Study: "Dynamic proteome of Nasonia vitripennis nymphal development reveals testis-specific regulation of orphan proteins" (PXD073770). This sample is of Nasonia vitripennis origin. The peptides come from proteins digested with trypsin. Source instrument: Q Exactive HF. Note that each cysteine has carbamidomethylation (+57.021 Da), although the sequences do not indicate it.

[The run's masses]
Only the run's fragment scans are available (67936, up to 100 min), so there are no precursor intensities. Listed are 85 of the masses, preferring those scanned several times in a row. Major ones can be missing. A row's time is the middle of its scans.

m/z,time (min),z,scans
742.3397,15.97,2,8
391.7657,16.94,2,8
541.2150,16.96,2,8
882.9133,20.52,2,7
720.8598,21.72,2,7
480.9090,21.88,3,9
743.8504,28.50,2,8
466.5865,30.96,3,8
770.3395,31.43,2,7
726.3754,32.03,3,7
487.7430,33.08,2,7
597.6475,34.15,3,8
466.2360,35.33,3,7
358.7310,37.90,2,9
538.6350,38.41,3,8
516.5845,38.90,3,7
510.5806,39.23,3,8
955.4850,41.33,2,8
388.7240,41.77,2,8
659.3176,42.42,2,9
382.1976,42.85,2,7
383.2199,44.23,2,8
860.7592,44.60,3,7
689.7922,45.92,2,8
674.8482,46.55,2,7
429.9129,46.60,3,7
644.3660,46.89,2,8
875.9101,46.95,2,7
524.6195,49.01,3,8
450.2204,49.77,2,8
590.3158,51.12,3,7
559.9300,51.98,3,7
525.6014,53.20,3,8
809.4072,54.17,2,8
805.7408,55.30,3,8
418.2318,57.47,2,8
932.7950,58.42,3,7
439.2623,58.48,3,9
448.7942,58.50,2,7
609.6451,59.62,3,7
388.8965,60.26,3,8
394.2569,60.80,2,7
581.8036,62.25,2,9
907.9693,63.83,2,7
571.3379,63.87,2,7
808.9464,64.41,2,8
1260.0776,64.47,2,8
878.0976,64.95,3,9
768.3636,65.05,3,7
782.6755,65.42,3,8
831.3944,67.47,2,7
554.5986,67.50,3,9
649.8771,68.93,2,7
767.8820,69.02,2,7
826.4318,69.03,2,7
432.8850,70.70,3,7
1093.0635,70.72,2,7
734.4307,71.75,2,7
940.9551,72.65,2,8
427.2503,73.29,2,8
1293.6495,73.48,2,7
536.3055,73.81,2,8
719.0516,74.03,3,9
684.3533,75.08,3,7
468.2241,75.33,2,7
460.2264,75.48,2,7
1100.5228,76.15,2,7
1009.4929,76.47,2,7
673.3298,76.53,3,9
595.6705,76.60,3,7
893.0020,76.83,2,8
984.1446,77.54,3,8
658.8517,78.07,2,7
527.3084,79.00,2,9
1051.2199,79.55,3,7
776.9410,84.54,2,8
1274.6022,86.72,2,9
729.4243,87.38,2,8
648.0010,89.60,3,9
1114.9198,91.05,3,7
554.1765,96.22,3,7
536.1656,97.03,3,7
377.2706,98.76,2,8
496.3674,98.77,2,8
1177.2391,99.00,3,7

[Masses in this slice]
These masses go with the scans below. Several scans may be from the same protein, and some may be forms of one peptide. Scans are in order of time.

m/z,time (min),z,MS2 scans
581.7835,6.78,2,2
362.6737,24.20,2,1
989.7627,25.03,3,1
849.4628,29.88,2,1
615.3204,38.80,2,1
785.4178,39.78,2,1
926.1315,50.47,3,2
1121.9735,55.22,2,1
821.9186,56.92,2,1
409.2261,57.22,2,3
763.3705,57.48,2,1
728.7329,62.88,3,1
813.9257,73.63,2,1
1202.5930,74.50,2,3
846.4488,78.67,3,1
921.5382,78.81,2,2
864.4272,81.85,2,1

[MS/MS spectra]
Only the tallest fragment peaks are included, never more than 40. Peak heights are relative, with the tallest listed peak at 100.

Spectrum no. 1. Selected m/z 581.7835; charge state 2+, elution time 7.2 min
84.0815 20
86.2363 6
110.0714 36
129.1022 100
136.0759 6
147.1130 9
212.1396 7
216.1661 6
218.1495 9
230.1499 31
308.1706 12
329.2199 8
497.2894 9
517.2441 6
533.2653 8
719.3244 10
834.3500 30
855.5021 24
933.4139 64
Proposed peptide: TKVDGEEGEAK (confident)
Peaks accounted for: 84.08 -> K-NH3 immonium, 129.10 -> y1-H2O, 147.11 -> y1, 212.14 -> b2-H2O, 218.15 -> y2, 230.15 -> b2, 329.22 -> b3, 533.27 -> y5, 719.32 -> y7, 834.35 -> y8, 933.41 -> y9

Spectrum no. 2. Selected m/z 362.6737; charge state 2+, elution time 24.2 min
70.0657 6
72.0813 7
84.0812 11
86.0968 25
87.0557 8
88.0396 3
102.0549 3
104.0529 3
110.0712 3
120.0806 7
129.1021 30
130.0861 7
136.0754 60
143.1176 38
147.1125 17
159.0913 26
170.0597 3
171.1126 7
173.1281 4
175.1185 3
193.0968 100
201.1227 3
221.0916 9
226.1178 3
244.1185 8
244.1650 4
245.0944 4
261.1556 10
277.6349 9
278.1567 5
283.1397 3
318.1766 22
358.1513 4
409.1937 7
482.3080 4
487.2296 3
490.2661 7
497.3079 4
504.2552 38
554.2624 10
Proposed peptide: unassigned

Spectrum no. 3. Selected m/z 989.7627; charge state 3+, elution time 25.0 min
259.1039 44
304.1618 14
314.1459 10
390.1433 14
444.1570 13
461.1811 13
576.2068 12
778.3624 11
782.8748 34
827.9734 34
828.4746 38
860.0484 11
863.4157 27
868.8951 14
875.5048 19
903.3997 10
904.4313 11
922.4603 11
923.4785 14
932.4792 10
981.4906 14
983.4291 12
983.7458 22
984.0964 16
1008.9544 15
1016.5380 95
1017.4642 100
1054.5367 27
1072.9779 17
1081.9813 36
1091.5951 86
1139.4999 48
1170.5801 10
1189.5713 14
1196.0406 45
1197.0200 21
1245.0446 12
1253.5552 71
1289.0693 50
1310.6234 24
Proposed peptide: SGNMADLDEPAEGDKSNSQTSQDREER at M+1 (fairly confident)
Peaks accounted for: 259.10 -> b3, 304.16 -> y2, 390.14 -> b4, 444.16 -> b5-NH3, 461.18 -> b5, 576.21 -> b6, 782.87 -> y13^2, 868.90 -> y15^2, 903.40 -> y24^3, 983.43 -> precursor-H2O^3, 983.75 -> precursor-NH3^3, 1008.95 -> y18-NH3^2, 1017.46 -> y18^2, 1072.98 -> y19-H2O^2, 1081.98 -> y19^2, 1139.50 -> y20^2, 1196.04 -> y21^2, 1245.04 -> y22-NH3^2, 1253.56 -> y22^2, 1289.07 -> y23^2

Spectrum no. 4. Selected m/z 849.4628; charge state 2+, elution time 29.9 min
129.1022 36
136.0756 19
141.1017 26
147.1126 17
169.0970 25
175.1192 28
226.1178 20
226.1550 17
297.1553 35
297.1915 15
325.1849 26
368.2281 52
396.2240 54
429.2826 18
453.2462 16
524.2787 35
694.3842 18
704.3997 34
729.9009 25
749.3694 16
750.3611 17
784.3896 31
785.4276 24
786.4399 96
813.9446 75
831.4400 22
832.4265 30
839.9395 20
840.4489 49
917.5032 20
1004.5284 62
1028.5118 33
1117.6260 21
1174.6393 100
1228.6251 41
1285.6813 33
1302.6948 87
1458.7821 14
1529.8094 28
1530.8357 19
Proposed peptide: APAGVQGLSNVSSTGPKK (confident)
Peaks accounted for: 129.10 -> y1-H2O, 141.10 -> a2, 147.11 -> y1, 169.10 -> b2, 226.12 -> int. PAG, 226.16 -> int. PK, 297.16 -> b4, 325.18 -> int. PAGV, 368.23 -> a5, 396.22 -> b5, 429.28 -> y4, 453.25 -> int. PAGVQ, 524.28 -> b6, 694.38 -> b8, 704.40 -> y7, 729.90 -> y15^2, 786.44 -> y8-NH3, 813.94 -> y17^2, 840.45 -> precursor-H2O^2, 917.50 -> y9, 1004.53 -> y10, 1117.63 -> y11, 1174.64 -> y12, 1285.68 -> y13-NH3, 1302.69 -> y13, 1458.78 -> y15, 1529.81 -> y16

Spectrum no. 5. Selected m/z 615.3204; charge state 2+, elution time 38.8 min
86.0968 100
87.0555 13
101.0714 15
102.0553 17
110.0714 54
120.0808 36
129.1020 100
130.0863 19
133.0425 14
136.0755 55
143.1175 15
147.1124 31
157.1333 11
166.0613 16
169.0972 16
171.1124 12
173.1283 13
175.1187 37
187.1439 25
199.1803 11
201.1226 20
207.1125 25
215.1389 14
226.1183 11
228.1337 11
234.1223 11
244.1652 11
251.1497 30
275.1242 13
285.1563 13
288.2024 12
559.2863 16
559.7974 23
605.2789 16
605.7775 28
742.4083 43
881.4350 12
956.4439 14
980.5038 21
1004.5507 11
Proposed peptide: GLNMAPGPASVSK at M+1 (leaning)
Peaks accounted for: 86.10 -> L/I immonium, 87.06 -> N immonium, 129.10 -> y1-H2O, 130.09 -> y1-NH3, 143.12 -> a2, 147.11 -> y1, 171.11 -> b2, 226.12 -> int. APG, 285.16 -> b3, 742.41 -> y8

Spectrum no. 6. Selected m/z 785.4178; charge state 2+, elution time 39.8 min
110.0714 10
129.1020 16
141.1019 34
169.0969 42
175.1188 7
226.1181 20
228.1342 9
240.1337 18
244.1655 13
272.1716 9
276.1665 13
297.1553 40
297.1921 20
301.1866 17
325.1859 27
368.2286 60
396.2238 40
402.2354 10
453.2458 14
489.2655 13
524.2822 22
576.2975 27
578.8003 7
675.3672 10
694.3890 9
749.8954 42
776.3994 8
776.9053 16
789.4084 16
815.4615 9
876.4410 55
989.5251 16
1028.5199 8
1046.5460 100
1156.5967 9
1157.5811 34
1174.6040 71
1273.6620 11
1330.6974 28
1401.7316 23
Relative to scan 4, the neutral mass is about 128.09 Da lighter. Shared peaks include scan 4's b2, b4, b5, b6 and b8. Shifted by that mass: scan 4's y4 to 301.19 (y3 here), y7 to 576.30 (y6 here), y9 to 789.41 (y8 here), y10 to 876.44 (y9 here), y11 to 989.53 (y10 here).
Proposed peptide: APAGVQGLSNVSSTGPK (confident)
Peaks accounted for: 129.10 -> y1-H2O, 141.10 -> a2, 169.10 -> b2, 226.12 -> int. PAG, 228.13 -> int. VQ, 240.13 -> b3, 244.17 -> y2, 297.16 -> b4, 301.19 -> y3, 325.19 -> int. PAGV, 368.23 -> a5, 396.22 -> b5, 402.24 -> y4, 453.25 -> int. PAGVQ, 489.27 -> y5, 524.28 -> b6, 576.30 -> y6, 578.80 -> y12-H2O^2, 675.37 -> y7, 694.39 -> b8, 749.90 -> y16^2, 776.91 -> precursor-NH3^2, 789.41 -> y8, 876.44 -> y9, 989.53 -> y10, 1046.55 -> y11, 1156.60 -> y12-H2O, 1157.58 -> y12-NH3, 1174.60 -> y12, 1273.66 -> y13, 1330.70 -> y14, 1401.73 -> y15

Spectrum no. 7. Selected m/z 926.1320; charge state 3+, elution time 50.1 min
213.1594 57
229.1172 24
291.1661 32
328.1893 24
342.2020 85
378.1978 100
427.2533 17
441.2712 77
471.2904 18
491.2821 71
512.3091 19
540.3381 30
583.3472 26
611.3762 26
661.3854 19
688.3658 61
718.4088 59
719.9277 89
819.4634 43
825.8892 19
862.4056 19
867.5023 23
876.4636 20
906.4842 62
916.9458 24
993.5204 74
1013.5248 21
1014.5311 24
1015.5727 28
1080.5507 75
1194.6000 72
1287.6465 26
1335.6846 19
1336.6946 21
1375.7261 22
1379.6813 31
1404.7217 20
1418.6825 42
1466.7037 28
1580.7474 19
Proposed peptide: IVEVVAANANSQNSGQNSSSTGGIISGSK (confident)
Peaks accounted for: 213.16 -> b2, 229.12 -> int. VE, 291.17 -> y3, 328.19 -> int. VEV, 342.20 -> b3, 378.20 -> y4, 427.25 -> int. VEVV, 441.27 -> b4, 491.28 -> y5, 540.34 -> b5, 611.38 -> b6, 661.39 -> y7, 718.41 -> y8, 819.46 -> y9, 906.48 -> y10, 993.52 -> y11, 1080.55 -> y12, 1194.60 -> y13, 1379.68 -> y15, 1466.70 -> y16, 1580.75 -> y17

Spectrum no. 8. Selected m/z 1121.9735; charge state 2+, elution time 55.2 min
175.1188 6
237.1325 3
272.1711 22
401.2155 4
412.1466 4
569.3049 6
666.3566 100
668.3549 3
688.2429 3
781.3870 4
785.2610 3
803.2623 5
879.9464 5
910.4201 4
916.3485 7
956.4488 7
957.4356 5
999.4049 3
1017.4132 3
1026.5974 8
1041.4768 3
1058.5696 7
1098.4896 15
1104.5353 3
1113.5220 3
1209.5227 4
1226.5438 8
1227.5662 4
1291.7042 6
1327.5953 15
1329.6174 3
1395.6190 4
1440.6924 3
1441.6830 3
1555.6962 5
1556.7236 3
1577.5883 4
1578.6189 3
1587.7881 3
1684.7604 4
Proposed peptide: GGADEEEDLTQGMEDPPAEPR (confident)
Peaks accounted for: 175.12 -> y1, 272.17 -> y2, 401.22 -> y3, 412.15 -> b5-H2O, 569.30 -> y5, 666.36 -> y6, 688.24 -> b7, 781.39 -> y7, 785.26 -> b8-H2O, 803.26 -> b8, 910.42 -> y8, 916.35 -> b9, 999.40 -> b10-H2O, 1017.41 -> b10, 1041.48 -> y9, 1098.49 -> y10, 1209.52 -> y11-NH3, 1226.54 -> y11, 1327.60 -> y12, 1440.69 -> y13, 1555.70 -> y14, 1577.59 -> b15, 1684.76 -> y15

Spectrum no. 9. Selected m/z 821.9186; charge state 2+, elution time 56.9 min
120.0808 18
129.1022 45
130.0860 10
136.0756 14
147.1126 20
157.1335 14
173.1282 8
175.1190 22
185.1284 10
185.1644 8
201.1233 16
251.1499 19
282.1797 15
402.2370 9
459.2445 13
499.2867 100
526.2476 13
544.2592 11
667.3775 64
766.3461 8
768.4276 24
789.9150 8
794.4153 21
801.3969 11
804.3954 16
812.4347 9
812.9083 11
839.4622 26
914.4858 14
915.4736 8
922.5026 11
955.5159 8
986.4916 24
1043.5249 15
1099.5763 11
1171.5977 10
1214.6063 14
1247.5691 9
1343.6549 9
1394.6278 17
Proposed peptide: ISVEDLM[+15.9949]ATPAPPSAK (confident)
Peaks accounted for: 129.10 -> y1-H2O, 130.09 -> y1-NH3, 147.11 -> y1, 173.13 -> a2, 201.12 -> b2, 282.18 -> b3-H2O, 402.24 -> y4, 499.29 -> y5, 526.25 -> b5-H2O, 544.26 -> b5, 667.38 -> y7, 768.43 -> y8, 804.40 -> b7, 812.91 -> precursor-H2O^2, 839.46 -> y9, 922.50 -> y10-CH4SO, 986.49 -> y10, 1099.58 -> y11, 1214.61 -> y12, 1343.65 -> y13

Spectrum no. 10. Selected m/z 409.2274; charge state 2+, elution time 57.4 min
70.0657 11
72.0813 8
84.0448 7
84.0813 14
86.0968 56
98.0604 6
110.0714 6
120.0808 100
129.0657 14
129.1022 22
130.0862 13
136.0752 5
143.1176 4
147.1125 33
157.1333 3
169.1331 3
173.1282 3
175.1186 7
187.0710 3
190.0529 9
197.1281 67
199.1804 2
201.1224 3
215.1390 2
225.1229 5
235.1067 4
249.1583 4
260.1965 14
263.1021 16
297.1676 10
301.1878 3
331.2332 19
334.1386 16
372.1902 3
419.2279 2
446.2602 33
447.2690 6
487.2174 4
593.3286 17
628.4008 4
Proposed peptide: [+42.0106]-M[+15.9949]LTLGPK (fairly confident)
Peaks accounted for: 70.07 -> P immonium, 84.08 -> K-NH3 immonium, 86.10 -> L/I immonium, 129.10 -> y1-H2O, 130.09 -> y1-NH3, 147.11 -> y1, 190.05 -> b1, 249.16 -> y5-H2O^2, 301.19 -> y3, 628.40 -> y6

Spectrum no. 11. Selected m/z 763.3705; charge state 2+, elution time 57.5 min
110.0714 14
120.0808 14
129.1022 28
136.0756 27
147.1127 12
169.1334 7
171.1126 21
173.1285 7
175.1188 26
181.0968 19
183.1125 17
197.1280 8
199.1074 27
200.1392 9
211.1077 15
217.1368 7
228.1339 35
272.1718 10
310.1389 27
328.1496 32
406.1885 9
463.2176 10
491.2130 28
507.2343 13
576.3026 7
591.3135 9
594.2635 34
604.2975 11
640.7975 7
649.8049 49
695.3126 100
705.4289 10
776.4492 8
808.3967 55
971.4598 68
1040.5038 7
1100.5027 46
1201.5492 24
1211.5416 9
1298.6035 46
Proposed peptide: LNPTEYITSTACR (confident)
Peaks accounted for: 136.08 -> Y immonium, 171.11 -> int. PT-CO, 175.12 -> y1, 181.10 -> int. PT-H2O, 199.11 -> int. PT, 200.14 -> a2, 211.11 -> b2-NH3, 228.13 -> b2, 310.14 -> int. PTE-H2O, 328.15 -> int. PTE, 406.19 -> y3, 491.21 -> int. PTEY, 507.23 -> y4, 594.26 -> y5, 604.30 -> int. PTEYI, 640.80 -> y11-H2O^2, 649.80 -> y11^2, 695.31 -> y6, 808.40 -> y7, 971.46 -> y8, 1100.50 -> y9, 1201.55 -> y10, 1298.60 -> y11

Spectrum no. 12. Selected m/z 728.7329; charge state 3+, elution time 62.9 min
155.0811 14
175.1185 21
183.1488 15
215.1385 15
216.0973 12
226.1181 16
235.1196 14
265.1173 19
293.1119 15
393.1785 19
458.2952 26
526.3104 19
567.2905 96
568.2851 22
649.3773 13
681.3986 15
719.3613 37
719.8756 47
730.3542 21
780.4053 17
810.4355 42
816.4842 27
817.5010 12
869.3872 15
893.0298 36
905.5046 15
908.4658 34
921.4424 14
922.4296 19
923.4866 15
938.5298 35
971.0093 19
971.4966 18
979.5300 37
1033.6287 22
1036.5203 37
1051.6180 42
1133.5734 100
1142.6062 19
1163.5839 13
Proposed peptide: KPILNDEKIPGAGAMANFGLK (fairly confident)
Peaks accounted for: 155.08 -> int. PG, 226.12 -> int. PGA, 526.31 -> b9^2, 567.29 -> y12^2, 649.38 -> y6, 681.40 -> b6, 780.41 -> y7, 810.44 -> b7, 908.47 -> y9, 923.49 -> y18^2, 938.53 -> b8, 971.01 -> y19-H2O^2, 971.50 -> y19-NH3^2, 1036.52 -> y11, 1051.62 -> b9, 1133.57 -> y12

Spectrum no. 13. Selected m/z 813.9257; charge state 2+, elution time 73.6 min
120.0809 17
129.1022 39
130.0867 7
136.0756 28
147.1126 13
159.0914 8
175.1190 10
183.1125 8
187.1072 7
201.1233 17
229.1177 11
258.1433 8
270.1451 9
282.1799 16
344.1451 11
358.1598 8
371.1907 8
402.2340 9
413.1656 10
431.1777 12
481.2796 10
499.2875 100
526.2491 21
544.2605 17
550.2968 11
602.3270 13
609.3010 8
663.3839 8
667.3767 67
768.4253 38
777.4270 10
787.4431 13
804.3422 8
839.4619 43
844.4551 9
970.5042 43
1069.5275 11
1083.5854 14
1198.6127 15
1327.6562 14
Compared with scan 9, the neutral mass is about 15.99 Da lighter. Recurring here: that scan's b2, b5, y1, y4, y5, y7, y8 and y9. Moved by the same mass: scan 9's y10 to 970.50, y11 to 1083.59, y12 to 1198.61, y13 to 1327.66.
Proposed peptide: ISVEDLMATPAPPSAK (confident)
Peaks accounted for: 129.10 -> y1-H2O, 130.09 -> y1-NH3, 147.11 -> y1, 183.11 -> b2-H2O, 187.11 -> int. SV, 201.12 -> b2, 229.12 -> int. VE, 270.15 -> int. ATP, 282.18 -> b3-H2O, 344.15 -> int. VED, 358.16 -> int. EDL, 402.23 -> y4, 431.18 -> int. SVED, 481.28 -> y5-H2O, 499.29 -> y5, 526.25 -> b5-H2O, 544.26 -> b5, 667.38 -> y7, 768.43 -> y8, 839.46 -> y9, 970.50 -> y10, 1083.59 -> y11, 1198.61 -> y12, 1327.66 -> y13
Probably co-isolated: HVAELLNYESDDQLEELYQK [z=3] - 550.30 -> b5, 663.38 -> b6, 777.43 -> b7, 1069.53 -> b9

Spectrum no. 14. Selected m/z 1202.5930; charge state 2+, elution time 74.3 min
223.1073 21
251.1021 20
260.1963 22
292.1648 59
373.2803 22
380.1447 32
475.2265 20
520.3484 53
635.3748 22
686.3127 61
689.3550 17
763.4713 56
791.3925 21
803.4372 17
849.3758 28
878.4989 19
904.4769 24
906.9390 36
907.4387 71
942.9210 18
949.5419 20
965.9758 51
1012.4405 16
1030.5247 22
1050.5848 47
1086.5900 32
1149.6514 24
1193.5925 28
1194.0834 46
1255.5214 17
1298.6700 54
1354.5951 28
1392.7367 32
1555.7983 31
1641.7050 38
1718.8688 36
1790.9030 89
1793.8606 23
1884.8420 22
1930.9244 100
Proposed peptide: none found

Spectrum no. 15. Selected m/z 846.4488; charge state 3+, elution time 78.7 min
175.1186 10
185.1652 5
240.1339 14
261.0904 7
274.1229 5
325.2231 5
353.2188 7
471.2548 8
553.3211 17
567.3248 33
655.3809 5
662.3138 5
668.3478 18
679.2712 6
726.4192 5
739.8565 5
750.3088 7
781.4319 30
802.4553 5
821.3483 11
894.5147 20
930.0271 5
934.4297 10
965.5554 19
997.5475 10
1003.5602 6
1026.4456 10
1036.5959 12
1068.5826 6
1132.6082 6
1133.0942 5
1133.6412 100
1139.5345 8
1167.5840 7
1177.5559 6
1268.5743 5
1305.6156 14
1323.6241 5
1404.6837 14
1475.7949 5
Proposed peptide: AAMEEFAAIKDQVPAAILDQHLR (fairly confident)
Peaks accounted for: 175.12 -> y1, 240.13 -> int. PAA, 261.09 -> int. ME, 274.12 -> b3, 353.22 -> int. PAAI, 471.25 -> int. KDQV, 553.32 -> y4, 567.32 -> y10^2, 668.35 -> y5, 679.27 -> b6, 750.31 -> b7, 781.43 -> y6, 802.46 -> y14^2, 821.35 -> b8, 894.51 -> y7, 930.03 -> y17^2, 934.43 -> b9, 965.56 -> y8, 1003.56 -> y18^2, 1036.60 -> y9, 1132.61 -> y20^2, 1133.64 -> y10, 1177.56 -> b11, 1305.62 -> b12, 1404.68 -> b13, 1475.79 -> y13

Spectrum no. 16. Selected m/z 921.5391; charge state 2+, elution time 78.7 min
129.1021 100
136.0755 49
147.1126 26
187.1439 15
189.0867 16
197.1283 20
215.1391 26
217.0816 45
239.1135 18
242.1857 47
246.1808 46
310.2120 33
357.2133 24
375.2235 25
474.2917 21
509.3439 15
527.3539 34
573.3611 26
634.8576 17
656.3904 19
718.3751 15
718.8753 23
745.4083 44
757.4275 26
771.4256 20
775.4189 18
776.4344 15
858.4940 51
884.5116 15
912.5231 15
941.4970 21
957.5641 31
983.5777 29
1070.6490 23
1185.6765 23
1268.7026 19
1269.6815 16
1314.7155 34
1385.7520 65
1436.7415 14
Proposed peptide: no reliable match

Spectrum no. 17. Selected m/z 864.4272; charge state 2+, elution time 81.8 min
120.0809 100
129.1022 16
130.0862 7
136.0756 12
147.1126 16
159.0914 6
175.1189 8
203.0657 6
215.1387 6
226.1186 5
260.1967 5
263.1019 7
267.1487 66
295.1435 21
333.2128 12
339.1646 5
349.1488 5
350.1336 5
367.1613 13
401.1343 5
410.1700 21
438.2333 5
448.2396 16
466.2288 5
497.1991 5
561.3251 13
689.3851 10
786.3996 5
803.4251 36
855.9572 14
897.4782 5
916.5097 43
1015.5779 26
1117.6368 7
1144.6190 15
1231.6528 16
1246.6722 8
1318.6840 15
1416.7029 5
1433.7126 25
Proposed peptide: FFDSSEVLNQLDSVK (confident)
Peaks accounted for: 120.08 -> F immonium, 129.10 -> y1-H2O, 130.09 -> y1-NH3, 147.11 -> y1, 203.07 -> int. DS, 263.10 -> int. FD, 267.15 -> a2, 295.14 -> b2, 333.21 -> y3, 350.13 -> int. FDS, 410.17 -> b3, 448.24 -> y4, 497.20 -> b4, 561.33 -> y5, 689.39 -> y6, 786.40 -> y7-NH3, 803.43 -> y7, 916.51 -> y8, 1015.58 -> y9, 1144.62 -> y10, 1231.65 -> y11, 1318.68 -> y12, 1433.71 -> y13

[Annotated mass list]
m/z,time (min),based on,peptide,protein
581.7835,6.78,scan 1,TKVDGEEGEAK,SWI/SNF complex subunit SMARCC2 (A0A7M7H7W5)
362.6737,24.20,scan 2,unlabelled,-
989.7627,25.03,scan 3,SGNMADLDEPAEGDKSNSQTSQDREER at M+1,SWI/SNF complex subunit SMARCC2 (A0A7M7H7W5)
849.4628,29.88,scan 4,APAGVQGLSNVSSTGPKK,SWI/SNF complex subunit SMARCC2 (A0A7M7H7W5)
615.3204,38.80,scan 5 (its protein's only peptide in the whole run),GLNMAPGPASVSK at M+1 (uncertain),"Phosphoinositide phospholipase C (A0A7M7QWW4), if the peptide is right (rests on one peptide)"
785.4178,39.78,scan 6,APAGVQGLSNVSSTGPK,SWI/SNF complex subunit SMARCC2 (A0A7M7H7W5)
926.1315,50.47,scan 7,IVEVVAANANSQNSGQNSSSTGGIISGSK,SWI/SNF complex subunit SMARCC2 (A0A7M7H7W5)
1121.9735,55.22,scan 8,GGADEEEDLTQGMEDPPAEPR,SWI/SNF complex subunit SMARCC2 (A0A7M7H7W5)
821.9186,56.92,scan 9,ISVEDLM[+15.9949]ATPAPPSAK,SWI/SNF complex subunit SMARCC2 (A0A7M7H7W5)
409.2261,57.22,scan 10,[+42.0106]-M[+15.9949]LTLGPK,SWI/SNF complex subunit SMARCC2 (A0A7M7H7W5)
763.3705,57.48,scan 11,LNPTEYITSTACR,SWI/SNF complex subunit SMARCC2 (A0A7M7H7W5)
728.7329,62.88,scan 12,KPILNDEKIPGAGAMANFGLK,SWI/SNF complex subunit SMARCC2 (A0A7M7H7W5)
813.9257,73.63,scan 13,ISVEDLMATPAPPSAK,SWI/SNF complex subunit SMARCC2 (A0A7M7H7W5)
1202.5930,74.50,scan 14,unlabelled,-
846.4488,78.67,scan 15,AAMEEFAAIKDQVPAAILDQHLR,SWI/SNF complex subunit SMARCC2 (A0A7M7H7W5)
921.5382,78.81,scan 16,unlabelled,-
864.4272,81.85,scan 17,FFDSSEVLNQLDSVK,SWI/SNF complex subunit SMARCC2 (A0A7M7H7W5)

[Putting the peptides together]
- Scans 1, 3, 4, 6, 7, 8, 9, 10, 11, 12, 13, 15 and 17: 12 peptides of SWI/SNF complex subunit SMARCC2 (A0A7M7H7W5). These scans cover residues 1-7, 16-30, 279-294, 316-333, 336-385, 396-422, 499-511, 590-610, 726-748 and 902-912 of its 1100 residues.